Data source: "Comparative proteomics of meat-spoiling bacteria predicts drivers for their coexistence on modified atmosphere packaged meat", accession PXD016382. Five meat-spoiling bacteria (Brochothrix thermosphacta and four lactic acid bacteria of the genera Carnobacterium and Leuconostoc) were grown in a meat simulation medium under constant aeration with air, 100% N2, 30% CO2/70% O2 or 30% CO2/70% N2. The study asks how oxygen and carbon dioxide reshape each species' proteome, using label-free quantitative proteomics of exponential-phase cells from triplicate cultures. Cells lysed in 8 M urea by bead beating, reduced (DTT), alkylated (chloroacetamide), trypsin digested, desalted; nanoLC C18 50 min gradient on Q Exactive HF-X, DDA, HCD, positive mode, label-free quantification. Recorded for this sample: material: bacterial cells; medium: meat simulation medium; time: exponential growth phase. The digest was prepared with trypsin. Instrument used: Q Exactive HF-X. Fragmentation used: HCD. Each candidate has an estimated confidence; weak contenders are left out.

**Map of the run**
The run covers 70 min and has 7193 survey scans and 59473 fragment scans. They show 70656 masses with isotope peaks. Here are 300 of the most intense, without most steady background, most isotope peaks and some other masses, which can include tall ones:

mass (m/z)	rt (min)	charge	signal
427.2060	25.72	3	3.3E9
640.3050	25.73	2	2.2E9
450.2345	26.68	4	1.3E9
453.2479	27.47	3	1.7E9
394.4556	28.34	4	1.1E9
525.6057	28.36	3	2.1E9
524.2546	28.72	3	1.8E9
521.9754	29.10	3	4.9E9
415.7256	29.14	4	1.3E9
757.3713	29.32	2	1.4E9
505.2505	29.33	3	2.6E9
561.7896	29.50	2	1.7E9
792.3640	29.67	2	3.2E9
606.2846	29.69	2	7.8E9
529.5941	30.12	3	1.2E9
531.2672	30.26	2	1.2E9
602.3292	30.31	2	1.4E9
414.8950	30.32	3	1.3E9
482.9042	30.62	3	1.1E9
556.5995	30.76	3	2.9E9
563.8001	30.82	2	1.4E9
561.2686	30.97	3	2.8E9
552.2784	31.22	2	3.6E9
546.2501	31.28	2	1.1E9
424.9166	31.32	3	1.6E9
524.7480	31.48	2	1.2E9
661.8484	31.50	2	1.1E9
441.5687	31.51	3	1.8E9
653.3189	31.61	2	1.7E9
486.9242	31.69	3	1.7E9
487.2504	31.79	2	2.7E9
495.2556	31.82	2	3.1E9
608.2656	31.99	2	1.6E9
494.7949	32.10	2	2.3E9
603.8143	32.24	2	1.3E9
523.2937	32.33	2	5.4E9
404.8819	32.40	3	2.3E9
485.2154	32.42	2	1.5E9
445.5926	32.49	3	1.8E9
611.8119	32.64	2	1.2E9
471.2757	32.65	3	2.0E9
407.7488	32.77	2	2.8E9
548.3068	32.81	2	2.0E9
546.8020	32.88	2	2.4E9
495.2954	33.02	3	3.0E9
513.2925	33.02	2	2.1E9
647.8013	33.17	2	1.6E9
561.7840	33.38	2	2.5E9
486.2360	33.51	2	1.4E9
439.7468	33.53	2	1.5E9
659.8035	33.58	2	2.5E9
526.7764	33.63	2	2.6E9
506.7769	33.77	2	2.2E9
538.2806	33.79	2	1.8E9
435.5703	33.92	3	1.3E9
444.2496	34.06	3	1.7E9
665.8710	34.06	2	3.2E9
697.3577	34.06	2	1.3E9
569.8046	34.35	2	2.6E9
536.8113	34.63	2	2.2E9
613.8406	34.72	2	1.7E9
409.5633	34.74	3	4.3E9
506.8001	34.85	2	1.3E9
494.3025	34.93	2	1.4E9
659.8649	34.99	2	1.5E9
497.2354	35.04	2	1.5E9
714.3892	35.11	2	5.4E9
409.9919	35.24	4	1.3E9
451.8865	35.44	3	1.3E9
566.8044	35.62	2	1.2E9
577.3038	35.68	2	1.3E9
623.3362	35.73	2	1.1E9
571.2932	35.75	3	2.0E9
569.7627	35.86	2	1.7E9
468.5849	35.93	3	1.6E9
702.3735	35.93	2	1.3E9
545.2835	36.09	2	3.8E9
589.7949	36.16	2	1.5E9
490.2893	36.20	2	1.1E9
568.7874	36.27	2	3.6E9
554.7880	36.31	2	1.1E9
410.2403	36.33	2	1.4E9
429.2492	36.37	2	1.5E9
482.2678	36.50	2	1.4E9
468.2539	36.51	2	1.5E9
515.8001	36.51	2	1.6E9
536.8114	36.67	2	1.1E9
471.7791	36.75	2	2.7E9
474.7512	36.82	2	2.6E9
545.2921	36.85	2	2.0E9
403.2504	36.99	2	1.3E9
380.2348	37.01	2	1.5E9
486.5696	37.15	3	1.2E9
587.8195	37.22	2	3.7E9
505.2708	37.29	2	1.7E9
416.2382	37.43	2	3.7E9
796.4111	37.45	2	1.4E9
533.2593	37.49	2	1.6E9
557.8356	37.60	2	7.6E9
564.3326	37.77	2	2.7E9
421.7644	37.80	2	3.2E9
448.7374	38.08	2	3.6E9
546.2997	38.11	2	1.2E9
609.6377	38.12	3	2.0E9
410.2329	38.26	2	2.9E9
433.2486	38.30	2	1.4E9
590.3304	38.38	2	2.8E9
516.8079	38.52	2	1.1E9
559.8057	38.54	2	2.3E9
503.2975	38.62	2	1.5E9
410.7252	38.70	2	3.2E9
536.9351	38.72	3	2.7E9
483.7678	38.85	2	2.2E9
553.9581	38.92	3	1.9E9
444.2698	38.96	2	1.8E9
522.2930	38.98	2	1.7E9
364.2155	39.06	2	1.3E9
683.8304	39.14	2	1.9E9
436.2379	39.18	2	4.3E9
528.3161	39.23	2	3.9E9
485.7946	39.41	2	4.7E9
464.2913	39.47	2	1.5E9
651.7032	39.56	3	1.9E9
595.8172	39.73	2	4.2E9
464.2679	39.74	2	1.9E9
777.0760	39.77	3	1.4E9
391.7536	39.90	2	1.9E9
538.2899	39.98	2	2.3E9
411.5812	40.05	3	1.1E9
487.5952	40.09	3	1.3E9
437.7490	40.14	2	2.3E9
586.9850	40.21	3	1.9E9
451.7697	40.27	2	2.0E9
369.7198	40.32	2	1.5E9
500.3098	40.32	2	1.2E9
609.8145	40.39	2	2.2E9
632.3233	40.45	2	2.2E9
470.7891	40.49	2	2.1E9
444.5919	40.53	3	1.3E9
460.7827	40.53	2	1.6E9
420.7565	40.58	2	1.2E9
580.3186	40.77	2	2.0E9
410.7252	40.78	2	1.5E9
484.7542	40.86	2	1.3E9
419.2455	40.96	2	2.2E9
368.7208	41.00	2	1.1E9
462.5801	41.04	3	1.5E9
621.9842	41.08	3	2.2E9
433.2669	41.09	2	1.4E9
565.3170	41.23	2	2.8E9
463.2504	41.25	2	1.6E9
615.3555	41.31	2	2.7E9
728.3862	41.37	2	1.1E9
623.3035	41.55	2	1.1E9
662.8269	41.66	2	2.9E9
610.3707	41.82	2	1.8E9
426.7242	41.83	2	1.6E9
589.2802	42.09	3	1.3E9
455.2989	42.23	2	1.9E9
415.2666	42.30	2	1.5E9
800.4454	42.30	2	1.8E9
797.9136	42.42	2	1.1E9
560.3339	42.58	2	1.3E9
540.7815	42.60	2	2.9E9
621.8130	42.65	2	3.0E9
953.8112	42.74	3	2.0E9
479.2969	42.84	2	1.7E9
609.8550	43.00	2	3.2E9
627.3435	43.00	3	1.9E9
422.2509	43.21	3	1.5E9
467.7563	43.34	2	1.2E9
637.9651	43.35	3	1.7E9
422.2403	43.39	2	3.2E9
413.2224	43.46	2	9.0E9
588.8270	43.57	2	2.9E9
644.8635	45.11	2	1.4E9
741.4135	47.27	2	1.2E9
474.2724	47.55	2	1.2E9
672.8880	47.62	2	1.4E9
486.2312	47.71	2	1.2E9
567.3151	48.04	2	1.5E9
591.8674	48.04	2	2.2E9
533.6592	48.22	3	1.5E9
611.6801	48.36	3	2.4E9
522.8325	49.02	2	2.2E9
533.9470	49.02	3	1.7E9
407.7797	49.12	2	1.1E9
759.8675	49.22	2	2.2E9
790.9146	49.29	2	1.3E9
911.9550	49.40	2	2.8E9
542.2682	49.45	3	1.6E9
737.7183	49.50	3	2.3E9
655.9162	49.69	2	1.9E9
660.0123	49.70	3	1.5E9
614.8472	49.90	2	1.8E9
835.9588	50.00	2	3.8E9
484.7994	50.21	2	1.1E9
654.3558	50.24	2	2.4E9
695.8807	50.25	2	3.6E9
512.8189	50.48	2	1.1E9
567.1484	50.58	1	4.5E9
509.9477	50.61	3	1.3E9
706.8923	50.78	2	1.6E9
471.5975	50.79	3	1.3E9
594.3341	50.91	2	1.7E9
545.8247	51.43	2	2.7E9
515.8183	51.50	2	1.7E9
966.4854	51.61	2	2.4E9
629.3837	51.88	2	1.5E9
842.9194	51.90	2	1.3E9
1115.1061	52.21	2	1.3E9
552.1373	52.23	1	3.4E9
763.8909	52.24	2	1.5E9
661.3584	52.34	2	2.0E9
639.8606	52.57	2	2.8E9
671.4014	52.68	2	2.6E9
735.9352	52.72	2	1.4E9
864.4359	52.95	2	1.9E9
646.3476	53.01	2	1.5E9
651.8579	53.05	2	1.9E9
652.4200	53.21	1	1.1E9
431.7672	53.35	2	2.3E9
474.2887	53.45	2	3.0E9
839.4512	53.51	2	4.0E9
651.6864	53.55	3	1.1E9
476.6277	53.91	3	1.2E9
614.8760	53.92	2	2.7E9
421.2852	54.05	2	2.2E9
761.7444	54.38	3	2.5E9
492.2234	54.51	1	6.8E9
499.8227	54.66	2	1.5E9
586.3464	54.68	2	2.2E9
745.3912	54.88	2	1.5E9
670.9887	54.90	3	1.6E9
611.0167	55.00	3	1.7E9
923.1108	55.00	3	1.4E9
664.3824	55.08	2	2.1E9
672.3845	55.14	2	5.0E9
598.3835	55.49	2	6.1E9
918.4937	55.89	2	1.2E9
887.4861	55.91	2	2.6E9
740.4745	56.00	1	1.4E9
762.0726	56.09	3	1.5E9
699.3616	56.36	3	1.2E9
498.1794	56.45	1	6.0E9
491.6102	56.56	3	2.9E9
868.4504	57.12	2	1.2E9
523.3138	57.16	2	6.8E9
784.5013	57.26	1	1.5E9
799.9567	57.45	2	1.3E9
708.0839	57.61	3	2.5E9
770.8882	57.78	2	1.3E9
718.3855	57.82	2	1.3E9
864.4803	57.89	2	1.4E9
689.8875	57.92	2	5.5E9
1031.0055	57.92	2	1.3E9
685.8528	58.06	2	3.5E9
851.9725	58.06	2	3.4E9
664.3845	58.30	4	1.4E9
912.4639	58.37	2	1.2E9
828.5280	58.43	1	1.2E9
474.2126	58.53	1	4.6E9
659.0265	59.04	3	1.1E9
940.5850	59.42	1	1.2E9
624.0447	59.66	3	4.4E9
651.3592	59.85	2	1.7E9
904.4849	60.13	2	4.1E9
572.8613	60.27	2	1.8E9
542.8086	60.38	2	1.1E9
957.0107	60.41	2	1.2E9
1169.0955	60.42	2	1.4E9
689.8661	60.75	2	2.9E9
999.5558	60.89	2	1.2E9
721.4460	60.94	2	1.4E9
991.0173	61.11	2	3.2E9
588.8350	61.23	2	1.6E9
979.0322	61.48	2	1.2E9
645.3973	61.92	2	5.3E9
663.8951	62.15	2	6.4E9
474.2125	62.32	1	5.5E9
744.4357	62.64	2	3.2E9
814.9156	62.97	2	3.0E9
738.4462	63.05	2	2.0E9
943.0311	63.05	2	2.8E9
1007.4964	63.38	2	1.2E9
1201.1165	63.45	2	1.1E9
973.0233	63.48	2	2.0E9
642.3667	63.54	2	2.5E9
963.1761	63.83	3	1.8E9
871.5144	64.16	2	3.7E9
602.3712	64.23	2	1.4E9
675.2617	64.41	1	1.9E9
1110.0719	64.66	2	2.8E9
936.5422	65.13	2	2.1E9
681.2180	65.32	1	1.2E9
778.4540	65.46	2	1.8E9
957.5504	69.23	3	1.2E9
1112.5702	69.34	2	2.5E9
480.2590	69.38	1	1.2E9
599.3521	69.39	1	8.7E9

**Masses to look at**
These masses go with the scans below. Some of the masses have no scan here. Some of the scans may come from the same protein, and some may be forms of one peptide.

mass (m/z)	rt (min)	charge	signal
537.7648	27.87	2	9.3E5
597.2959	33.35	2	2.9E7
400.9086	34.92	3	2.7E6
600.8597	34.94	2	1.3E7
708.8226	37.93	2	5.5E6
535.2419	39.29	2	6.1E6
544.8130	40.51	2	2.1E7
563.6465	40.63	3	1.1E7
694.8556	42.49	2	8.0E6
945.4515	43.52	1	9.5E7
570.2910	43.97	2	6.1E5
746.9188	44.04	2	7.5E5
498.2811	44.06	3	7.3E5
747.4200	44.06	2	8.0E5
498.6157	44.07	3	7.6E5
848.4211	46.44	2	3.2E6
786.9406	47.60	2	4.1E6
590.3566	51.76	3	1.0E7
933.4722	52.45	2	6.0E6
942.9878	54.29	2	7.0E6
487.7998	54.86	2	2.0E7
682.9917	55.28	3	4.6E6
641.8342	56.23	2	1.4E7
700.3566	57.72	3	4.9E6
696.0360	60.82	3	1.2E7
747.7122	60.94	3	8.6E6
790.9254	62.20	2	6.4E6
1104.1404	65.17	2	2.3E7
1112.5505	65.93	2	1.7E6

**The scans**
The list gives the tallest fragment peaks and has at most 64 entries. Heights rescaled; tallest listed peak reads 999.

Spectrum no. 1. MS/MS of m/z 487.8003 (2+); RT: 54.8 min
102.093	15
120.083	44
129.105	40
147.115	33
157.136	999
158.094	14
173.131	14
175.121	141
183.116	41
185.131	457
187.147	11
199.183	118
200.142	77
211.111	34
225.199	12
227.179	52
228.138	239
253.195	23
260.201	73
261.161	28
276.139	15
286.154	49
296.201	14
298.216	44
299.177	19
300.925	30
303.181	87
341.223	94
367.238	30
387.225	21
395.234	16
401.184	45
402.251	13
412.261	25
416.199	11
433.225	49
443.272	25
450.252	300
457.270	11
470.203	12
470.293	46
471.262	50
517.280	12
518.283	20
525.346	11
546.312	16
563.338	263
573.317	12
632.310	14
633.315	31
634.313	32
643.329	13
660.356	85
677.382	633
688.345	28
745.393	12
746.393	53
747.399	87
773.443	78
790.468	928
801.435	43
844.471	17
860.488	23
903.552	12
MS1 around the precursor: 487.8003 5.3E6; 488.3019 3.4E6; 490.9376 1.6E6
Top hit: AILNLFQR (very strong)
Protein: Z1 domain-containing protein (MX635_10170, A0AAW8RBB1)
Assignments: 120.083 -> imm F, 157.136 -> a2, 158.094 -> y1-17, 175.121 -> y1, 185.131 -> b2, 199.183 -> IL-28 internal, 200.142 -> LN-28 internal, 227.179 -> IL internal, 228.138 -> LN internal, 261.161 -> LF internal, 276.139 -> FQ internal, 286.154 -> y2-17, 298.216 -> b3, 303.181 -> y2, 341.223 -> ILN internal, 387.225 -> y6-17^2, 395.234 -> b4-17, 412.261 -> b4, 433.225 -> y3-17, 450.252 -> y3, 525.346 -> b5, 546.312 -> y4-17, 563.338 -> y4, 660.356 -> y5-17, 677.382 -> y5, 773.443 -> y6-17, 790.468 -> y6, 903.552 -> y7

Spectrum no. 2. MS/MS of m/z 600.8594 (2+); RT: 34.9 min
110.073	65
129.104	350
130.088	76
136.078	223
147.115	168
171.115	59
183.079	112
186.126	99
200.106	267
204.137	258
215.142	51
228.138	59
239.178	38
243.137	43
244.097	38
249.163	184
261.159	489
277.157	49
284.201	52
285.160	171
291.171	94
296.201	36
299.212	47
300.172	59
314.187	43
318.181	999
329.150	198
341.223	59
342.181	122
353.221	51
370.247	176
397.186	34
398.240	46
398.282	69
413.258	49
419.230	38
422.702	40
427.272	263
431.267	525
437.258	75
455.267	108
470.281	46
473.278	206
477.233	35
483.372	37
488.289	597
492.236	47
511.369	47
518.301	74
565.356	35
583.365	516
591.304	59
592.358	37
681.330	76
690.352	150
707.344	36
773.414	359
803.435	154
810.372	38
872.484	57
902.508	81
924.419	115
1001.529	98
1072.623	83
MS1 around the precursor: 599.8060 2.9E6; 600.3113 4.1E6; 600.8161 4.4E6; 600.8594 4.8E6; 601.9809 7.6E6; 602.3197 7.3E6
Top hit: KGLVIGDVQSGK (very strong)
Protein: Z1 domain-containing protein (MX635_10170, A0AAW8RBB1)
Assignments: 129.104 -> y1-18, 130.088 -> y1-17, 147.115 -> y1, 186.126 -> b2, 204.137 -> y2, 291.171 -> y3, 299.212 -> b3, 398.282 -> b4, 419.230 -> y4, 483.372 -> a5, 511.369 -> b5, 518.301 -> y5, 690.352 -> y7, 803.435 -> y8, 902.508 -> y9, 1072.623 -> y11

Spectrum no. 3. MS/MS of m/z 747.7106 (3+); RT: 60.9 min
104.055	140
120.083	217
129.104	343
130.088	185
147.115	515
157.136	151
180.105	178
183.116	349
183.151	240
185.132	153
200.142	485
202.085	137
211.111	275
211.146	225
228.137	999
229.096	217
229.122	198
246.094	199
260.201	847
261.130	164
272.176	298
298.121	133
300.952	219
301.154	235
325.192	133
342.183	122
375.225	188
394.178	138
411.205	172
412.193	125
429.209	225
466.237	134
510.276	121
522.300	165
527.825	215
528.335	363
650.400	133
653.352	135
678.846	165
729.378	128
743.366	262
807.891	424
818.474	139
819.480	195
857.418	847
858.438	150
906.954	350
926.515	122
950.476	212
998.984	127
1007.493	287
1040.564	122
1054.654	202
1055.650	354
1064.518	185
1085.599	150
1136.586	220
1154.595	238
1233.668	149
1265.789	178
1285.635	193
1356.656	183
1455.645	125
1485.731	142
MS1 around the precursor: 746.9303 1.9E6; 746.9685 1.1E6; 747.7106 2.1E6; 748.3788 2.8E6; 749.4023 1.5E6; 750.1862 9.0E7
Top hit: LNNSVVEEAMNNFEKFDIK (very strong)
Protein: Z1 domain-containing protein (MX635_10170, A0AAW8RBB1)
Assignments: 104.055 -> imm M, 120.083 -> imm F, 129.104 -> y1-18, 130.088 -> y1-17, 147.115 -> y1, 200.142 -> a2, 202.085 -> NS internal, 211.111 -> b2-17, 228.137 -> b2, 229.096 -> NN internal, 229.122 -> VE internal, 246.094 -> MN internal, 260.201 -> y2, 301.154 -> NSV internal, 342.183 -> b3, 375.225 -> y3, 411.205 -> b4-18, 412.193 -> b4-17, 429.209 -> b4, 510.276 -> b5-18, 522.300 -> y4, 650.400 -> y5, 678.846 -> y11^2, 743.366 -> y12^2, 807.891 -> y13^2, 857.418 -> y14^2, 906.954 -> y15^2, 926.515 -> y7, 950.476 -> y16^2, 998.984 -> y17-17^2, 1007.493 -> y17^2, 1040.564 -> y8, 1064.518 -> y18^2, 1136.586 -> y9-18, 1154.595 -> y9, 1285.635 -> y10, 1356.656 -> y11, 1485.731 -> y12

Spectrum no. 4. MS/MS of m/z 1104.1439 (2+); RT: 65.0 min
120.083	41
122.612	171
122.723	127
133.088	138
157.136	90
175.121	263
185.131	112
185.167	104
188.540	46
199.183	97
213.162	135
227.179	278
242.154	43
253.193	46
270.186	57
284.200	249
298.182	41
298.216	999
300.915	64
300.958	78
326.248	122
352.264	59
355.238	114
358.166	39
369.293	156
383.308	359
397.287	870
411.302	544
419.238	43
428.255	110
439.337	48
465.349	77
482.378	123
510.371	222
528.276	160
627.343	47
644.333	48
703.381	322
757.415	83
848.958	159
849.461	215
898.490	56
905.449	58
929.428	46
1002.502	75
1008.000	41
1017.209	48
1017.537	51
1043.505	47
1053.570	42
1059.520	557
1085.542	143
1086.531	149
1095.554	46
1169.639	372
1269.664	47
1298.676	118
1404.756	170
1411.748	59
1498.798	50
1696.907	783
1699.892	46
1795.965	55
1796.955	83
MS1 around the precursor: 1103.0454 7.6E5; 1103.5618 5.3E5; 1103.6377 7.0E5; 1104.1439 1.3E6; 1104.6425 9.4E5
Top hit: ILAIVPTSLEPAMILSEPSPK at M+1 (very strong)
Protein: Z1 domain-containing protein (MX635_10170, A0AAW8RBB1)
Assignments: 157.136 -> LA-28 internal, 185.131 -> LA internal, 185.167 -> IV-28 internal, 199.183 -> a2, 213.162 -> IV internal, 227.179 -> b2, 284.200 -> AIV internal, 298.182 -> VPT internal, 298.216 -> b3, 383.308 -> a4, 397.287 -> LAIV internal, 411.302 -> b4, 428.255 -> y4, 482.378 -> a5, 510.371 -> b5, 528.276 -> y10-17^2, 644.333 -> y6, 757.415 -> y7, 848.958 -> y16^2, 849.461 -> y16^2 13C, 898.490 -> y17^2, 1169.639 -> y11, 1298.676 -> y12, 1498.798 -> y14, 1696.907 -> y16, 1795.965 -> y17, 1796.955 -> y17 13C

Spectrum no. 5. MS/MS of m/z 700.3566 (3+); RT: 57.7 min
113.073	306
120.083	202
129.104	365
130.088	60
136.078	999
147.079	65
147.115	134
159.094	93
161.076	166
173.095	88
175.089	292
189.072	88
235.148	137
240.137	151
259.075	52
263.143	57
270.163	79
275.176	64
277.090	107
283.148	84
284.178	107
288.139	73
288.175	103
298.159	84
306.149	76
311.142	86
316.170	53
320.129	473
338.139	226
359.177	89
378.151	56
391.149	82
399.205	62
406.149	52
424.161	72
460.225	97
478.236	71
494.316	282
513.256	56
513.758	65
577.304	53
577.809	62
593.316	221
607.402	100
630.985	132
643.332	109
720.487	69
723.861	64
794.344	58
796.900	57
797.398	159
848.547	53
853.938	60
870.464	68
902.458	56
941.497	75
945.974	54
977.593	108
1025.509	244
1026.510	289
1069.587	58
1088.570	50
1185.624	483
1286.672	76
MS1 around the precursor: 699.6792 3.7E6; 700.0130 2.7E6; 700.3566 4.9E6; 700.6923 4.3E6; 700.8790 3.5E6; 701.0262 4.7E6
Top hit: SSYVGFTATPFANIMIDHK (very strong)
Protein: Z1 domain-containing protein (MX635_10170, A0AAW8RBB1)
Assignments: 120.083 -> imm F, 129.104 -> y1-18, 130.088 -> y1-17, 136.078 -> imm Y, 147.079 -> a2, 147.115 -> y1, 284.178 -> y2, 288.139 -> GFT-18 internal, 306.149 -> GFT internal, 316.170 -> PFA internal, 320.129 -> b3-18, 338.139 -> b3, 359.177 -> NIM internal, 399.205 -> y3, 593.316 -> y10^2, 643.332 -> y5, 870.464 -> y7, 941.497 -> y8, 1088.570 -> y9, 1185.624 -> y10, 1286.672 -> y11

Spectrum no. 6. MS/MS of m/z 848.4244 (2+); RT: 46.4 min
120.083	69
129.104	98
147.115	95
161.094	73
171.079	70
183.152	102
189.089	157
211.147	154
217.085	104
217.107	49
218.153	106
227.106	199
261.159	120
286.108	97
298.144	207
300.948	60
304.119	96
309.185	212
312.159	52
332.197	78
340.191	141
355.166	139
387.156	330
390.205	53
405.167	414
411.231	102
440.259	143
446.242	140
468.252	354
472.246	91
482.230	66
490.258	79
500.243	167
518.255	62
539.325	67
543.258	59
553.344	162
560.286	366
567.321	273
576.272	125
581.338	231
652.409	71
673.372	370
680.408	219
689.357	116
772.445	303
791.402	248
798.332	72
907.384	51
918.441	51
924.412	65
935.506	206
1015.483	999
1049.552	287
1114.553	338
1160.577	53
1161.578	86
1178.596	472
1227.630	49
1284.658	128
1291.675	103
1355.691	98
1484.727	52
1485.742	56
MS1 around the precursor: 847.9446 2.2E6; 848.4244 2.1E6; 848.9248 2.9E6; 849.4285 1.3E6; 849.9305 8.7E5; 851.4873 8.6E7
Top hit: STDTIENYVINNANK (very strong)
Protein: Z1 domain-containing protein (MX635_10170, A0AAW8RBB1)
Assignments: 129.104 -> y1-18, 147.115 -> y1, 161.094 -> a2, 171.079 -> b2-18, 189.089 -> b2, 217.085 -> TD internal, 261.159 -> y2, 286.108 -> b3-18, 304.119 -> b3, 332.197 -> y3, 387.156 -> b4-18, 405.167 -> b4, 446.242 -> y4, 468.252 -> y8^2, 490.258 -> a5, 500.243 -> b5-18, 518.255 -> b5, 543.258 -> y5-17, 560.286 -> y5, 673.372 -> y6, 772.445 -> y7, 907.384 -> b8-17, 924.412 -> b8, 935.506 -> y8, 1049.552 -> y9, 1160.577 -> y10-18, 1161.578 -> y10-17, 1178.596 -> y10, 1291.675 -> y11
Apparently also in the isolation window: IPEAGIVPNDLGEGDAK (2+, m/z 847.95): 211.147 -> b2, 218.153 -> y2, 340.191 -> b3, 390.205 -> y4, 411.231 -> b4, 576.272 -> y6, 581.338 -> b6, 680.408 -> b7, 689.357 -> y7, 1015.483 -> y10, 1114.553 -> y11, 1227.630 -> y12, 1284.658 -> y13, 1355.691 -> y14

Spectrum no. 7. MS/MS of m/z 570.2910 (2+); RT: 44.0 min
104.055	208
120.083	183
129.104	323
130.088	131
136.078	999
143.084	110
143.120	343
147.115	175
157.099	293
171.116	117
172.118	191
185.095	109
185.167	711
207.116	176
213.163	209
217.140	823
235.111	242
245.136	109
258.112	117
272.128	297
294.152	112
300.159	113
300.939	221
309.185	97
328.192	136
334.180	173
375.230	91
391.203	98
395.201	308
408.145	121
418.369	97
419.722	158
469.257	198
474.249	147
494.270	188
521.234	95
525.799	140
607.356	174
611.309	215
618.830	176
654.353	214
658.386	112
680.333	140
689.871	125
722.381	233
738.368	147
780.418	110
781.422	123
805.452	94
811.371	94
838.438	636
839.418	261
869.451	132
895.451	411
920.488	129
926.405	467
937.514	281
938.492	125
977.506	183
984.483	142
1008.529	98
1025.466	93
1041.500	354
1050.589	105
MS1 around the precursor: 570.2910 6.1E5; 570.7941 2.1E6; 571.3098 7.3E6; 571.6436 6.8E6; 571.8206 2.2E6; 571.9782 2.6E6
Top hit: MIDYELVEK (strong)
Protein: Z1 domain-containing protein (MX635_10170, A0AAW8RBB1)
Assignments: 104.055 -> imm M, 129.104 -> y1-18, 130.088 -> y1-17, 136.078 -> imm Y, 147.115 -> y1, 217.140 -> a2, 245.136 -> b2, 309.185 -> y5^2, 375.230 -> y3, 408.145 -> DYE internal, 521.234 -> IDYE internal, 780.418 -> y6, 895.451 -> y7, 1008.529 -> y8

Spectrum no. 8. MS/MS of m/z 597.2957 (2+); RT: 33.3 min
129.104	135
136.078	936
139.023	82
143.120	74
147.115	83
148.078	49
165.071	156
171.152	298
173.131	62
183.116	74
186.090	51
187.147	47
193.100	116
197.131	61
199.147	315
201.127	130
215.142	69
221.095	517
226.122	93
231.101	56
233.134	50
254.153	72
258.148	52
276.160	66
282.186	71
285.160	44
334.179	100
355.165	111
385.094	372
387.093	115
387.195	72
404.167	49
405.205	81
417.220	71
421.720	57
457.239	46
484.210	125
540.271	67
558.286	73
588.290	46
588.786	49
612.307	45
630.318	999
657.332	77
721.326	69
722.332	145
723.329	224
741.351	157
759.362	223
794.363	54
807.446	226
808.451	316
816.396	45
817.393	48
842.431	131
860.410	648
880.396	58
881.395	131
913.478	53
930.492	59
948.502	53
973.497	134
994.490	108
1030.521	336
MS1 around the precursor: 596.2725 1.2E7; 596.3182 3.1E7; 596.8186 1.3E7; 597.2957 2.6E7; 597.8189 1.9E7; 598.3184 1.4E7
Top hit: YGLTEPQEEK (very strong)
Protein: Z1 domain-containing protein (MX635_10170, A0AAW8RBB1)
Assignments: 129.104 -> y1-18, 136.078 -> imm Y, 147.115 -> y1, 187.147 -> LT-28 internal, 193.100 -> a2, 197.131 -> LT-18 internal, 215.142 -> LT internal, 221.095 -> b2, 226.122 -> PQ internal, 231.101 -> TE internal, 258.148 -> y2-18, 276.160 -> y2, 334.179 -> b3, 355.165 -> EPQ internal, 387.195 -> y3-18, 405.205 -> y3, 417.220 -> b4-18, 484.210 -> EPQE internal, 588.290 -> prec-18^2, 588.786 -> prec-17^2, 612.307 -> y5-18, 630.318 -> y5, 741.351 -> y6-18, 759.362 -> y6, 860.410 -> y7, 973.497 -> y8, 1030.521 -> y9

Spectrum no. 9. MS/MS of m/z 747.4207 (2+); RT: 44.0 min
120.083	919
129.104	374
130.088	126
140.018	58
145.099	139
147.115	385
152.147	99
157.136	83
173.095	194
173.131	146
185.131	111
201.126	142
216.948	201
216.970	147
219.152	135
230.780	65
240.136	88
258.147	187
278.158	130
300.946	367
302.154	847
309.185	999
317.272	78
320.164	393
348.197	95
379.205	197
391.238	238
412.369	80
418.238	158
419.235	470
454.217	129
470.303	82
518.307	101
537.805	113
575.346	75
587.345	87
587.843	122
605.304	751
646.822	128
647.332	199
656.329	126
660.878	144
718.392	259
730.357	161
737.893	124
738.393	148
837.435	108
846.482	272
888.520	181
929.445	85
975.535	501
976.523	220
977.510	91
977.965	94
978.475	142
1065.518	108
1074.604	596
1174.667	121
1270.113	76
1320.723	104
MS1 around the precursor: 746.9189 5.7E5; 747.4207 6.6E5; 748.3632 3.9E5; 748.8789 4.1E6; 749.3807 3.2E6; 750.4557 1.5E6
Top hit: ATFVVEKLPETMK at M+1 (very strong)
Protein: Z1 domain-containing protein (MX635_10170, A0AAW8RBB1)
Assignments: 120.083 -> imm F, 129.104 -> y1-18, 130.088 -> y1-17, 145.099 -> a2, 147.115 -> y1, 173.095 -> b2, 240.136 -> EK-18 internal, 258.147 -> EK internal, 278.158 -> y2, 302.154 -> b3-18, 320.164 -> b3, 348.197 -> TFV internal, 379.205 -> y3, 391.238 -> a4, 419.235 -> b4, 470.303 -> VEKL internal, 518.307 -> b5, 537.805 -> y9^2, 587.345 -> y10^2, 587.843 -> y10^2 13C, 605.304 -> y5, 660.878 -> y11^2, 718.392 -> y6, 738.393 -> prec-17^2, 846.482 -> y7, 888.520 -> b8, 975.535 -> y8, 1074.604 -> y9, 1320.723 -> y11

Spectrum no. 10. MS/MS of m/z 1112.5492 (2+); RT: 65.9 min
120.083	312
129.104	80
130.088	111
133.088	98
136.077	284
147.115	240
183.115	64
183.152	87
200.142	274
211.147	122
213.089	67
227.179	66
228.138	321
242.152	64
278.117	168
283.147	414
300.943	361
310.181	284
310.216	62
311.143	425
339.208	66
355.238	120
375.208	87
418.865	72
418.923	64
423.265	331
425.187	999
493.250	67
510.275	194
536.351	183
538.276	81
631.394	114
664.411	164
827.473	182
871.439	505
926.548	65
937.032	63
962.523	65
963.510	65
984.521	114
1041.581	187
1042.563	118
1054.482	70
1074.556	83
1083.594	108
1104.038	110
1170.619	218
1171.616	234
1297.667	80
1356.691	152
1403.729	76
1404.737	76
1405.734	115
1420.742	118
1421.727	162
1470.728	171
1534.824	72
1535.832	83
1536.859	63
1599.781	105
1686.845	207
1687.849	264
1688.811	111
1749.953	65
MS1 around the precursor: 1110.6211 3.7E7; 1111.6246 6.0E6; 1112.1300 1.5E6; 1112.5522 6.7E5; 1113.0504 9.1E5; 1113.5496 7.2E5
Top hit: FYNISENWEDVYQILYK (very strong)
Protein: Z1 domain-containing protein (MX635_10170, A0AAW8RBB1)
Assignments: 120.083 -> imm F, 129.104 -> y1-18, 130.088 -> y1-17, 136.077 -> imm Y, 147.115 -> y1, 200.142 -> NI-28 internal, 227.179 -> IL internal, 228.138 -> NI internal, 242.152 -> QI internal, 278.117 -> YN internal, 283.147 -> a2, 310.181 -> y2, 311.143 -> b2, 355.238 -> QIL internal, 423.265 -> y3, 425.187 -> b3, 510.275 -> a4, 536.351 -> y4, 538.276 -> b4, 664.411 -> y5, 827.473 -> y6, 926.548 -> y7, 1041.581 -> y8, 1054.482 -> b8, 1104.038 -> prec-17^2, 1170.619 -> y9, 1171.616 -> y9 13C, 1356.691 -> y10, 1470.728 -> y11, 1599.781 -> y12

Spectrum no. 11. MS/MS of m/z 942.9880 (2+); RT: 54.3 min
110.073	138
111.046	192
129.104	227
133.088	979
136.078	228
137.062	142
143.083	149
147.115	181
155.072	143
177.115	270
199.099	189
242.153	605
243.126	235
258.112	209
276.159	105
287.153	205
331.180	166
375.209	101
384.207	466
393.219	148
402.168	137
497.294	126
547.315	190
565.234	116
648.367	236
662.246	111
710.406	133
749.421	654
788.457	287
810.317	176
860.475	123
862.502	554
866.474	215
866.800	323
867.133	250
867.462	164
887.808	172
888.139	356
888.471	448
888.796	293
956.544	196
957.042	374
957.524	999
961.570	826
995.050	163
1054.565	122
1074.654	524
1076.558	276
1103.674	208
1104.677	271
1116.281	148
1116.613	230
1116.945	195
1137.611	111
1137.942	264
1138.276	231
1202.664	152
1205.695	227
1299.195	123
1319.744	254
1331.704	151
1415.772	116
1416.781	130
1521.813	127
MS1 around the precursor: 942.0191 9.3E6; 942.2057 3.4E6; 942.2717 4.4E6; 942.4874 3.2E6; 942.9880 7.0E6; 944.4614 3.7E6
Top hit: AADSGYNMIVITTGTIEK at M+1 (very strong)
Protein: Z1 domain-containing protein (MX635_10170, A0AAW8RBB1)
Assignments: 129.104 -> y1-18, 136.078 -> imm Y, 143.083 -> b2, 147.115 -> y1, 258.112 -> b3, 276.159 -> y2, 402.168 -> b5, 547.315 -> y5, 565.234 -> b6, 648.367 -> y6, 662.246 -> b7-17, 749.421 -> y7, 810.317 -> b8, 862.502 -> y8, 961.570 -> y9, 1074.654 -> y10, 1205.695 -> y11, 1319.744 -> y12, 1521.813 -> y14-18

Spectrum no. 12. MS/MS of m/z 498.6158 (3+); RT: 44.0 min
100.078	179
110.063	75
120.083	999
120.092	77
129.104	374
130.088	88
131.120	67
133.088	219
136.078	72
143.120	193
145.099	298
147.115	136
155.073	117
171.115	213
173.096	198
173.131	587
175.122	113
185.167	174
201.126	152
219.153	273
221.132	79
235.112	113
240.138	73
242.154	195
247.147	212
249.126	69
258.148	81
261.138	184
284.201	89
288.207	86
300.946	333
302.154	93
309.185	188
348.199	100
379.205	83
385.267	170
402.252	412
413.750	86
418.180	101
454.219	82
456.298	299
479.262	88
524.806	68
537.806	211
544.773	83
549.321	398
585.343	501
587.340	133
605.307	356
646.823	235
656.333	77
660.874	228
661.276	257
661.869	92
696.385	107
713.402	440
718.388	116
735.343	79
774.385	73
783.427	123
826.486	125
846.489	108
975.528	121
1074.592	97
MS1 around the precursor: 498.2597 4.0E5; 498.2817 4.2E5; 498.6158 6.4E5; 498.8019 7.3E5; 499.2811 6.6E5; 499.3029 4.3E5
Top hit: ATFVVEKLPETMK at M+1 (very strong)
Protein: Z1 domain-containing protein (MX635_10170, A0AAW8RBB1)
Assignments: 120.083 -> imm F, 129.104 -> y1-18, 130.088 -> y1-17, 145.099 -> a2, 147.115 -> y1, 173.096 -> b2, 302.154 -> b3-18, 348.199 -> TFV internal, 379.205 -> y3, 479.262 -> y8-18^2, 537.806 -> y9^2, 587.340 -> y10^2, 605.307 -> y5, 660.874 -> y11^2, 718.388 -> y6, 846.489 -> y7, 975.528 -> y8, 1074.592 -> y9

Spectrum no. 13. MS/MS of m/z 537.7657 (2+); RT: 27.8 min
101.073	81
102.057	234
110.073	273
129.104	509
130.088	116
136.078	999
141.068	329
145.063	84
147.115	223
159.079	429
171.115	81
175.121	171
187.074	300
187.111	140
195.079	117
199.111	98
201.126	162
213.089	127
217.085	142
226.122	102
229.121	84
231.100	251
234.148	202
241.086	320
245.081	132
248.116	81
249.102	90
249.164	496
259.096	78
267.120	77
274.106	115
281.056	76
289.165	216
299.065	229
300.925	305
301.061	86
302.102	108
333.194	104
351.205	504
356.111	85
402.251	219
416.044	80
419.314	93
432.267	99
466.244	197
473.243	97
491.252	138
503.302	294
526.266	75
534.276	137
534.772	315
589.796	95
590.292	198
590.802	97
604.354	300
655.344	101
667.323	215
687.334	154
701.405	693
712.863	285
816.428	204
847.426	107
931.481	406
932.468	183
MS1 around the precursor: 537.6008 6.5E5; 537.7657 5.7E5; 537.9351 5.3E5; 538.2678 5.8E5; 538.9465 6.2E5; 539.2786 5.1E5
Top hit: EEDPTTINR (very strong)
Protein: Z1 domain-containing protein (MX635_10170, A0AAW8RBB1)
Assignments: 102.057 -> a1, 175.121 -> y1, 231.100 -> a2, 241.086 -> b2-18, 259.096 -> b2, 289.165 -> y2, 351.205 -> y6^2, 356.111 -> b3-18, 402.251 -> y3, 473.243 -> y8^2, 503.302 -> y4, 604.354 -> y5, 701.405 -> y6, 816.428 -> y7

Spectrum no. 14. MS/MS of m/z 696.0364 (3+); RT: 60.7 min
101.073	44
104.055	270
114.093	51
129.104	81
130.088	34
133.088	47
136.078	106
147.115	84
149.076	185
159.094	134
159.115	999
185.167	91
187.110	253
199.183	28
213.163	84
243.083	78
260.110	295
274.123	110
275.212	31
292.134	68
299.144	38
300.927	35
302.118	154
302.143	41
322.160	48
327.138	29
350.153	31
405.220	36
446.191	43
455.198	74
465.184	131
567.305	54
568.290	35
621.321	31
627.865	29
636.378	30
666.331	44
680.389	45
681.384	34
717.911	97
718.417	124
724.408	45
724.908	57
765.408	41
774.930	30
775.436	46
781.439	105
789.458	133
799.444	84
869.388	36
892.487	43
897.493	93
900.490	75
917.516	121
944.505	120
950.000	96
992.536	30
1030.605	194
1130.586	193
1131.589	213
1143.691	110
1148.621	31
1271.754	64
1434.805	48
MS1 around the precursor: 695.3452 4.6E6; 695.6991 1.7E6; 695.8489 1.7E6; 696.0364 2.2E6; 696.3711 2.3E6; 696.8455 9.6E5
Top hit: SVDWYYQILQATNDLKK at M+1 (very strong)
Protein: Z1 domain-containing protein (MX635_10170, A0AAW8RBB1)
Assignments: 101.073 -> imm Q, 129.104 -> y1-18, 130.088 -> y1-17, 136.078 -> imm Y, 147.115 -> y1, 159.094 -> imm W, 159.115 -> a2, 187.110 -> b2, 274.123 -> DW-28 internal, 275.212 -> y2, 292.134 -> YQ internal, 299.144 -> YY-28 internal, 302.118 -> DW internal, 322.160 -> WY-28 internal, 327.138 -> YY internal, 350.153 -> WY internal, 405.220 -> YQI internal, 455.198 -> YYQ internal, 465.184 -> DWY internal, 627.865 -> y11-17^2, 636.378 -> y11^2, 717.911 -> y12^2, 718.417 -> y6, 789.458 -> y7, 799.444 -> y13^2, 892.487 -> y14^2, 900.490 -> y8-17, 917.516 -> y8, 950.000 -> y15^2, 1030.605 -> y9, 1143.691 -> y10, 1271.754 -> y11, 1434.805 -> y12

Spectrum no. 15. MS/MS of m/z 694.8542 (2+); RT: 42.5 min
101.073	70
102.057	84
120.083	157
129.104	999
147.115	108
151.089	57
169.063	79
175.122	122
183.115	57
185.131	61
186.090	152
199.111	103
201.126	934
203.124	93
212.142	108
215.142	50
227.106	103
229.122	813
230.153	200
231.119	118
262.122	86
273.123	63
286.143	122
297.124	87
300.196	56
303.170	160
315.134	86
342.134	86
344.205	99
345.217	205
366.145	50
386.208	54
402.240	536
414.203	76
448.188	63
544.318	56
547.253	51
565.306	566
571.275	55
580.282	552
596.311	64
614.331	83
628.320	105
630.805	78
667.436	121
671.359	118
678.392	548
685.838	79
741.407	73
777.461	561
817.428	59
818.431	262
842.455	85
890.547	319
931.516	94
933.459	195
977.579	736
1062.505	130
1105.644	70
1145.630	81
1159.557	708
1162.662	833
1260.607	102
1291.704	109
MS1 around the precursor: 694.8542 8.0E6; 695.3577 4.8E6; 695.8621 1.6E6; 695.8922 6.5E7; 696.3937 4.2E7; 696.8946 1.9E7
Top hit: KTPEDFGYYIR (very strong)
Protein: Z1 domain-containing protein (MX635_10170, A0AAW8RBB1)
Assignments: 102.057 -> imm E, 120.083 -> imm F, 175.122 -> y1, 212.142 -> b2-18, 230.153 -> b2, 286.143 -> b5^2, 342.134 -> PED internal, 571.275 -> b5, 580.282 -> y9^2, 614.331 -> y4, 630.805 -> y10^2, 671.359 -> y5, 818.431 -> y6, 933.459 -> y7, 1062.505 -> y8, 1159.557 -> y9, 1260.607 -> y10

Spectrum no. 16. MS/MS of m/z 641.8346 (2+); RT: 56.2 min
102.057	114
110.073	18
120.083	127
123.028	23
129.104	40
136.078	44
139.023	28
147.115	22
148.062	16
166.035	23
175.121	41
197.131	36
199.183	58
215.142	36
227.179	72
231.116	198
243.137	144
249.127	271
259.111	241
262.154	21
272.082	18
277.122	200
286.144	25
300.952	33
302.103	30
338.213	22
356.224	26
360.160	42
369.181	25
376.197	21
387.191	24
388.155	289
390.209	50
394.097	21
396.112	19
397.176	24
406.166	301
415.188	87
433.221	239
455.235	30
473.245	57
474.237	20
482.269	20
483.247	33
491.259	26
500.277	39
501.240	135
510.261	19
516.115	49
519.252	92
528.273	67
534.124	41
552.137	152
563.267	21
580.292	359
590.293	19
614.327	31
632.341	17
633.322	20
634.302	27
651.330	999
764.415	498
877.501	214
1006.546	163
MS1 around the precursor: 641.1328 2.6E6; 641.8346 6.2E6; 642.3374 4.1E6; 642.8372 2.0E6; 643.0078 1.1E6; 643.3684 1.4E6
Top hit: EFELIAFGNSR (very strong)
Protein: Z1 domain-containing protein (MX635_10170, A0AAW8RBB1)
Assignments: 102.057 -> a1, 120.083 -> imm F, 175.121 -> y1, 199.183 -> LI-28 internal, 215.142 -> EL-28 internal, 227.179 -> LI internal, 243.137 -> EL internal, 249.127 -> a2, 259.111 -> b2-18, 262.154 -> y2, 277.122 -> b2, 338.213 -> ELI-18 internal, 356.224 -> ELI internal, 376.197 -> y3, 388.155 -> b3-18, 390.209 -> FEL internal, 406.166 -> b3, 433.221 -> y4, 491.259 -> a4, 501.240 -> b4-18, 519.252 -> b4, 563.267 -> y5-17, 580.292 -> y5, 614.327 -> b5-18, 632.341 -> b5, 633.322 -> prec-17^2, 634.302 -> y6-17, 651.330 -> y6, 764.415 -> y7, 877.501 -> y8, 1006.546 -> y9

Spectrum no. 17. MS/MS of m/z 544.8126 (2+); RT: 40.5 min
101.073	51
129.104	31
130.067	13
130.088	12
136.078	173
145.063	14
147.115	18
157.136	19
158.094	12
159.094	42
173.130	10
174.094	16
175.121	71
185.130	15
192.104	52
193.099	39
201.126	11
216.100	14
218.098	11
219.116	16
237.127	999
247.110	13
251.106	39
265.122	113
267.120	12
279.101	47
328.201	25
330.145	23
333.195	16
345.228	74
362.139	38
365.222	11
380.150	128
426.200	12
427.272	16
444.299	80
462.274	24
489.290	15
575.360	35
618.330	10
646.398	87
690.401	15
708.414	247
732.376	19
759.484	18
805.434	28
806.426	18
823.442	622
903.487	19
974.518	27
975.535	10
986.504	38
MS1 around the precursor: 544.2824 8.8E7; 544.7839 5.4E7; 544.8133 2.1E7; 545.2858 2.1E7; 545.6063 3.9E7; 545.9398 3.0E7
Top hit: SGANIAISSIR (strong)
Protein: Z1 domain-containing protein (MX635_10170, A0AAW8RBB1)
Assignments: 145.063 -> b2, 158.094 -> y1-17, 175.121 -> y1, 216.100 -> b3, 330.145 -> b4, 426.200 -> b5-17, 462.274 -> y4, 575.360 -> y5, 646.398 -> y6, 759.484 -> y7

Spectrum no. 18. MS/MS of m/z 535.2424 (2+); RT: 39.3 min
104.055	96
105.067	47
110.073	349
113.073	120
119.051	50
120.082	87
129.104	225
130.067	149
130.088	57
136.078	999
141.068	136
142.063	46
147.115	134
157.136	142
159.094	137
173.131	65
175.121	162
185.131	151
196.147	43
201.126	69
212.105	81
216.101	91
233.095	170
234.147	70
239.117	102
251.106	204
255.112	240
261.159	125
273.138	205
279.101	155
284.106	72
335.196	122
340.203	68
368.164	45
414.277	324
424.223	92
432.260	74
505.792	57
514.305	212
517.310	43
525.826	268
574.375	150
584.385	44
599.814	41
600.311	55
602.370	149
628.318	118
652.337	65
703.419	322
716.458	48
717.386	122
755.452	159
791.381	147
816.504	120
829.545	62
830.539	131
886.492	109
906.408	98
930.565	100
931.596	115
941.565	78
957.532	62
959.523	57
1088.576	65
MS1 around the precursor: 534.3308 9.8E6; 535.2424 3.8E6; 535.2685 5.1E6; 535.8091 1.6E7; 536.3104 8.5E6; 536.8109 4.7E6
Top hit: YDYGFYNK (very strong)
Protein: Z1 domain-containing protein (MX635_10170, A0AAW8RBB1)
Assignments: 120.082 -> imm F, 129.104 -> y1-18, 130.088 -> y1-17, 136.078 -> imm Y, 147.115 -> y1, 251.106 -> a2, 261.159 -> y2, 279.101 -> b2, 368.164 -> YGF internal, 424.223 -> y3, 628.318 -> y5, 791.381 -> y6, 906.408 -> y7
Apparently also in the isolation window: IAMGNAVPAVK (2+, m/z 535.81): 185.131 -> b2, 414.277 -> y4, 584.385 -> y6, 755.452 -> y8, 886.492 -> y9, 957.532 -> y10

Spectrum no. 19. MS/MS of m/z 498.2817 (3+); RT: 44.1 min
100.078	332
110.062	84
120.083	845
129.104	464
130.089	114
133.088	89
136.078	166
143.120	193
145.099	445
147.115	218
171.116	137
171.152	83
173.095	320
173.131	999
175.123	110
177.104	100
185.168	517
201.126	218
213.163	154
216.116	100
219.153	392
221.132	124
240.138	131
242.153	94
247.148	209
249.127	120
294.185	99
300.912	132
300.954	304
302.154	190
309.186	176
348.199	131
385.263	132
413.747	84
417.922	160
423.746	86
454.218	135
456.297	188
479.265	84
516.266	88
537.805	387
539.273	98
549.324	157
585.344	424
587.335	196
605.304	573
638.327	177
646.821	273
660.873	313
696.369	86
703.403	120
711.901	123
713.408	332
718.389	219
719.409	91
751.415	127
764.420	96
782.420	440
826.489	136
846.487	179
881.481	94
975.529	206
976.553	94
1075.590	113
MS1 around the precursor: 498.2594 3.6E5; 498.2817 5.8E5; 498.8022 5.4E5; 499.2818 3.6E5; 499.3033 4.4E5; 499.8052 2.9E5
Top hit: ATFVVEKLPETMK (very strong)
Protein: Z1 domain-containing protein (MX635_10170, A0AAW8RBB1)
Assignments: 120.083 -> imm F, 129.104 -> y1-18, 130.089 -> y1-17, 145.099 -> a2, 147.115 -> y1, 173.095 -> b2, 302.154 -> b3-18, 348.199 -> TFV internal, 423.746 -> y7^2, 479.265 -> y8-18^2, 537.805 -> y9^2, 587.335 -> y10^2, 605.304 -> y5, 660.873 -> y11^2, 718.389 -> y6, 846.487 -> y7, 975.529 -> y8
Apparently also in the isolation window: GLLQEAPLR (2+, m/z 498.80): 171.116 -> b2, 175.123 -> y1, 385.263 -> y3, 456.297 -> y4, 585.344 -> y5, 713.408 -> y6, 826.489 -> y7

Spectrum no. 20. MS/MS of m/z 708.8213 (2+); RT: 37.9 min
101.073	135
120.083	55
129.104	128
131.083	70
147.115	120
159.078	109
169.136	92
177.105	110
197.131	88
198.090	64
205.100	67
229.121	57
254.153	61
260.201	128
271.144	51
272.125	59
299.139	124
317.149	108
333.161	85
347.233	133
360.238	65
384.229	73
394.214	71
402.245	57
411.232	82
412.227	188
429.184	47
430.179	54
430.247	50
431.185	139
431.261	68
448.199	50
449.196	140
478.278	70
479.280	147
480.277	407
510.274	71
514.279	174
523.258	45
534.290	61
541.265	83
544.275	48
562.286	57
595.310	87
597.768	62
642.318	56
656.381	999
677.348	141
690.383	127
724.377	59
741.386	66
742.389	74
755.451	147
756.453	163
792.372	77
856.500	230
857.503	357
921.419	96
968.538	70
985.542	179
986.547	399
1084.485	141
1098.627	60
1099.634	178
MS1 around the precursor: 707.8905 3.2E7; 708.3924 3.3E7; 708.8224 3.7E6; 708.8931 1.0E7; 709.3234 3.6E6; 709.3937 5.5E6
Top hit: GFQYEDYPNGAR (strong)
Protein: Z1 domain-containing protein (MX635_10170, A0AAW8RBB1)
Assignments: 101.073 -> imm Q, 120.083 -> imm F, 177.105 -> a2, 205.100 -> b2, 333.161 -> b3, 514.279 -> y5, 597.768 -> y10-18^2, 677.348 -> y6, 792.372 -> y7, 921.419 -> y8, 1084.485 -> y9

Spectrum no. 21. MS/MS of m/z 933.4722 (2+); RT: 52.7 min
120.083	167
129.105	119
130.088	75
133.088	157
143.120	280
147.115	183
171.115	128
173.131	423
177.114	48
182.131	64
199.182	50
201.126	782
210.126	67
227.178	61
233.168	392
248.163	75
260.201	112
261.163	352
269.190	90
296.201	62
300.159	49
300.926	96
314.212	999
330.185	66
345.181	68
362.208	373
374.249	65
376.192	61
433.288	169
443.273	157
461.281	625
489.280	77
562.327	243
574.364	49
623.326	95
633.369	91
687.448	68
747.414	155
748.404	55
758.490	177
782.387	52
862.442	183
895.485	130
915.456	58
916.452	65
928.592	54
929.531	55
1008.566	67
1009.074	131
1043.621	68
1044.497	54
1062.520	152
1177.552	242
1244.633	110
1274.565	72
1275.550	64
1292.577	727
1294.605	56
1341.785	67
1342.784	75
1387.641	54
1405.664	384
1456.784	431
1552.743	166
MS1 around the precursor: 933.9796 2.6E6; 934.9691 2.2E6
Top hit: SILFIDDEADNATVNTK (very strong)
Protein: Z1 domain-containing protein (MX635_10170, A0AAW8RBB1)
Assignments: 120.083 -> imm F, 129.105 -> y1-18, 130.088 -> y1-17, 147.115 -> y1, 173.131 -> a2, 199.182 -> IL-28 internal, 201.126 -> b2, 227.178 -> IL internal, 233.168 -> LF-28 internal, 248.163 -> y2, 261.163 -> LF internal, 296.201 -> b3-18, 314.212 -> b3, 345.181 -> y3-17, 362.208 -> y3, 374.249 -> ILF internal, 376.192 -> FID internal, 433.288 -> a4, 443.273 -> b4-18, 461.281 -> b4, 489.280 -> LFID internal, 562.327 -> y5, 574.364 -> b5, 633.369 -> y6, 747.414 -> y7, 862.442 -> y8, 915.456 -> b8-18, 916.452 -> y9-17, 1062.520 -> y10, 1177.552 -> y11, 1274.565 -> y12-18, 1275.550 -> y12-17, 1292.577 -> y12, 1405.664 -> b13, 1552.743 -> y14

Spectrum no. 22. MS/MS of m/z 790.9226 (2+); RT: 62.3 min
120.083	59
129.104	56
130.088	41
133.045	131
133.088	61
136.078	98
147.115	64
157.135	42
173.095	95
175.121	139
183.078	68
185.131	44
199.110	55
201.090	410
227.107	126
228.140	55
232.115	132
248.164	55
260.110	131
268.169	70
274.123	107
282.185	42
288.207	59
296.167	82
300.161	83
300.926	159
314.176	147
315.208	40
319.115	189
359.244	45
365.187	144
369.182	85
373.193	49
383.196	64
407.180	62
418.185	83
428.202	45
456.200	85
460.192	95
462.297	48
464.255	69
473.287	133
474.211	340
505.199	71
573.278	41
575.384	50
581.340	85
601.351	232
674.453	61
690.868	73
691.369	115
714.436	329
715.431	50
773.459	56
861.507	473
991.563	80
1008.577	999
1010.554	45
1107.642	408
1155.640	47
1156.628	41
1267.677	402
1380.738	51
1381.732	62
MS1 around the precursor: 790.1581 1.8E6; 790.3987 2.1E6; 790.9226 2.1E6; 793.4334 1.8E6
Top hit: EAIC[+57.0215]VFFLQNAIR (strong)
Protein: Z1 domain-containing protein (MX635_10170, A0AAW8RBB1)
Assignments: 120.083 -> imm F, 133.045 -> imm C(cam), 157.135 -> AI-28 internal, 173.095 -> a2, 175.121 -> y1, 183.078 -> b2-18, 185.131 -> AI internal, 201.090 -> b2, 232.115 -> C[+57.0215]V-28 internal, 260.110 -> C[+57.0215]V internal, 274.123 -> IC[+57.0215] internal, 288.207 -> y2, 296.167 -> b3-18, 314.176 -> b3, 359.244 -> y3, 373.193 -> IC[+57.0215]V internal, 407.180 -> C[+57.0215]VF internal, 456.200 -> b4-18, 473.287 -> y4, 474.211 -> b4, 573.278 -> b5, 601.351 -> y5, 714.436 -> y6, 861.507 -> y7, 1008.577 -> y8, 1107.642 -> y9, 1267.677 -> y10

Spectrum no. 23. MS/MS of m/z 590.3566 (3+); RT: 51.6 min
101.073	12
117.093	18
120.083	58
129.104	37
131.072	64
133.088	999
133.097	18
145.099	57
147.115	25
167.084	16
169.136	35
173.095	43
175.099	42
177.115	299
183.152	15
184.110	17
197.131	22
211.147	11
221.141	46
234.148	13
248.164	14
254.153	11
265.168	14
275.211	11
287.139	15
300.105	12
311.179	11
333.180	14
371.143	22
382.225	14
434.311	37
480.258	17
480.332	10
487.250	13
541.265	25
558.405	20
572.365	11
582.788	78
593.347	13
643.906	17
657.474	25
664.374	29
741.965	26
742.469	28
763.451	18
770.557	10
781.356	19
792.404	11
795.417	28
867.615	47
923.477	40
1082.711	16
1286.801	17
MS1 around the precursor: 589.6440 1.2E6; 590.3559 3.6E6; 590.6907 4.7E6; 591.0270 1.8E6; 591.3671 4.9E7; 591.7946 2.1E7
Top hit: TANPVGFGSAPIVAVIKK (very strong)
Protein: Z1 domain-containing protein (MX635_10170, A0AAW8RBB1)
Assignments: 120.083 -> imm F, 129.104 -> y1-18, 145.099 -> a2, 147.115 -> y1, 173.095 -> b2, 275.211 -> y2, 287.139 -> b3, 434.311 -> y8^2, 558.405 -> y5, 643.906 -> y13^2, 657.474 -> y6, 741.965 -> y15^2, 742.469 -> y15^2 13C, 770.557 -> y7, 867.615 -> y8, 1082.711 -> y11, 1286.801 -> y13

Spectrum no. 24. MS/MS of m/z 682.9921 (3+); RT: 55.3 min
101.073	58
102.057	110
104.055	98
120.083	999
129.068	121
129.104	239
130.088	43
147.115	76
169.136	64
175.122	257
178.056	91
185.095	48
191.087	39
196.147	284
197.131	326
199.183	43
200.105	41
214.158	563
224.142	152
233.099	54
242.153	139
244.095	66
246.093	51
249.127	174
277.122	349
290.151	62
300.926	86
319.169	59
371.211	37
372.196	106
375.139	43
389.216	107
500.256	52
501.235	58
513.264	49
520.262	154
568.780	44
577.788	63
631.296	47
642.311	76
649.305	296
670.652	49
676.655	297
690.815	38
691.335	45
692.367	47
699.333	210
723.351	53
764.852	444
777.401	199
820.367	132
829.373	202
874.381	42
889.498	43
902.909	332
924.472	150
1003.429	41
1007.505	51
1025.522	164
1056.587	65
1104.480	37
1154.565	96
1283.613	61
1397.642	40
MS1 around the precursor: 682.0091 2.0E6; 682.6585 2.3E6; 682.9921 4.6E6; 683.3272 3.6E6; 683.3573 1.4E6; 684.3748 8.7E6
Top hit: QIFEMNEETFKEMVDR at M+1 (very strong)
Protein: Z1 domain-containing protein (MX635_10170, A0AAW8RBB1)
Assignments: 101.073 -> a1, 102.057 -> imm E, 104.055 -> imm M, 120.083 -> imm F, 175.122 -> y1, 214.158 -> a2, 224.142 -> b2-18, 242.153 -> b2, 244.095 -> NE internal, 246.093 -> MN internal, 249.127 -> TF internal, 277.122 -> FE internal, 290.151 -> y2, 371.211 -> b3-18, 372.196 -> b3-17, 375.139 -> EMN internal, 500.256 -> b4-18, 501.235 -> b4-17, 513.264 -> y8^2, 520.262 -> y4, 568.780 -> y9-18^2, 577.788 -> y9^2, 631.296 -> b5-18, 642.311 -> y10^2, 649.305 -> b5, 676.655 -> prec-18^3, 690.815 -> b11-17^2, 699.333 -> b11^2, 764.852 -> y12^2, 777.401 -> y6, 820.367 -> b13-18^2, 829.373 -> b13^2, 874.381 -> b7-18, 902.909 -> y14^2, 924.472 -> y7, 1003.429 -> b8-18, 1007.505 -> y8-18, 1025.522 -> y8, 1104.480 -> b9-18, 1154.565 -> y9, 1283.613 -> y10, 1397.642 -> b11

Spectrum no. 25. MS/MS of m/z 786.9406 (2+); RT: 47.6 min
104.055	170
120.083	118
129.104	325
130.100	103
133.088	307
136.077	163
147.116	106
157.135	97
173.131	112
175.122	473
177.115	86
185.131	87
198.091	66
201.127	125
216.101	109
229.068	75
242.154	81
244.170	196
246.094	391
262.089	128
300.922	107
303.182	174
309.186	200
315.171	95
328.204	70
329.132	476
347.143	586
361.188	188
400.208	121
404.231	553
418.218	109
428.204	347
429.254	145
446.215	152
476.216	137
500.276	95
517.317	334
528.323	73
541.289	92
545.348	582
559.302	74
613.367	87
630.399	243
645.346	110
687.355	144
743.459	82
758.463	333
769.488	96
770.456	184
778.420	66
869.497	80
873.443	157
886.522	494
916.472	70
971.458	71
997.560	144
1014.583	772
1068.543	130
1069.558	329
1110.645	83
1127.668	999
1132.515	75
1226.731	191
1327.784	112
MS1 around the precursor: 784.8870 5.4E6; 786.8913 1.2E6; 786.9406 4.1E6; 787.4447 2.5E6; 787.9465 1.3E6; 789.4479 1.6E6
Top hit: MNTVLQQQLLTQR (very strong)
Protein: Z1 domain-containing protein (MX635_10170, A0AAW8RBB1)
Assignments: 104.055 -> imm M, 173.131 -> TV-28 internal, 175.122 -> y1, 198.091 -> NT-18 internal, 201.127 -> TV internal, 216.101 -> NT internal, 229.068 -> b2-17, 242.154 -> LQ internal, 246.094 -> b2, 303.182 -> y2, 315.171 -> NTV internal, 329.132 -> b3-18, 347.143 -> b3, 404.231 -> y3, 418.218 -> a4, 428.204 -> b4-18, 446.215 -> b4, 517.317 -> y4, 541.289 -> b5-18, 559.302 -> b5, 630.399 -> y5, 687.355 -> b6, 758.463 -> y6, 778.420 -> prec-17^2, 869.497 -> y7-17, 886.522 -> y7, 997.560 -> y8-17, 1014.583 -> y8, 1110.645 -> y9-17, 1127.668 -> y9, 1226.731 -> y10, 1327.784 -> y11

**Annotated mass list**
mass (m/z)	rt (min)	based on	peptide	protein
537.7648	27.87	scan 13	EEDPTTINR	Z1 domain-containing protein (A0AAW8RBB1)
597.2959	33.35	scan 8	YGLTEPQEEK	Z1 domain-containing protein (A0AAW8RBB1)
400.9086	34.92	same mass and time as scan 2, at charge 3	KGLVIGDVQSGK	Z1 domain-containing protein (A0AAW8RBB1)
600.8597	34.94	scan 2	KGLVIGDVQSGK	Z1 domain-containing protein (A0AAW8RBB1)
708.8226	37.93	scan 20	GFQYEDYPNGAR	Z1 domain-containing protein (A0AAW8RBB1)
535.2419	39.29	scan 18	YDYGFYNK	Z1 domain-containing protein (A0AAW8RBB1)
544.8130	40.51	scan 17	SGANIAISSIR	Z1 domain-containing protein (A0AAW8RBB1)
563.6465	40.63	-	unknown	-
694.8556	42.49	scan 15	KTPEDFGYYIR	Z1 domain-containing protein (A0AAW8RBB1)
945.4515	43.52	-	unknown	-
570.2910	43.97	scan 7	MIDYELVEK	Z1 domain-containing protein (A0AAW8RBB1)
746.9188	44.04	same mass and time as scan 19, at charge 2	ATFVVEKLPETMK	Z1 domain-containing protein (A0AAW8RBB1)
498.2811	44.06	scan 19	ATFVVEKLPETMK	Z1 domain-containing protein (A0AAW8RBB1)
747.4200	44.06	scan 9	ATFVVEKLPETMK at M+1	Z1 domain-containing protein (A0AAW8RBB1)
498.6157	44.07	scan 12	ATFVVEKLPETMK at M+1	Z1 domain-containing protein (A0AAW8RBB1)
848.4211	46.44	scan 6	STDTIENYVINNANK	Z1 domain-containing protein (A0AAW8RBB1)
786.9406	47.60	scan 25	MNTVLQQQLLTQR	Z1 domain-containing protein (A0AAW8RBB1)
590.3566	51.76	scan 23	TANPVGFGSAPIVAVIKK	Z1 domain-containing protein (A0AAW8RBB1)
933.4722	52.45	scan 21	SILFIDDEADNATVNTK	Z1 domain-containing protein (A0AAW8RBB1)
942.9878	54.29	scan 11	AADSGYNMIVITTGTIEK at M+1	Z1 domain-containing protein (A0AAW8RBB1)
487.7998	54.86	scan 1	AILNLFQR	Z1 domain-containing protein (A0AAW8RBB1)
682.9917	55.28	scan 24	QIFEMNEETFKEMVDR at M+1	Z1 domain-containing protein (A0AAW8RBB1)
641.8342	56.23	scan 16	EFELIAFGNSR	Z1 domain-containing protein (A0AAW8RBB1)
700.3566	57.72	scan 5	SSYVGFTATPFANIMIDHK	Z1 domain-containing protein (A0AAW8RBB1)
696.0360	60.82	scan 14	SVDWYYQILQATNDLKK at M+1	Z1 domain-containing protein (A0AAW8RBB1)
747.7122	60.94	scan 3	LNNSVVEEAMNNFEKFDIK	Z1 domain-containing protein (A0AAW8RBB1)
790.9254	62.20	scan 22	EAIC[+57.0215]VFFLQNAIR	Z1 domain-containing protein (A0AAW8RBB1)
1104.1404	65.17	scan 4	ILAIVPTSLEPAMILSEPSPK at M+1	Z1 domain-containing protein (A0AAW8RBB1)
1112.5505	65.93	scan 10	FYNISENWEDVYQILYK	Z1 domain-containing protein (A0AAW8RBB1)

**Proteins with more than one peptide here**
- Scans 1, 2, 3, 4, 5, 6, 7, 8, 9, 10, 11, 12, 13, 14, 15, 16, 17, 18, 19, 20, 21, 22, 23, 24 and 25: 23 peptides of Z1 domain-containing protein (MX635_10170, A0AAW8RBB1). These scans cover residues 1-9, 38-74, 132-143, 154-171, 224-241, 270-286, 288-296, 300-326, 386-411, 475-518, 576-592, 602-612, 696-722, 727-737, 750-760, 769-778 and 851-863 of its 876 residues.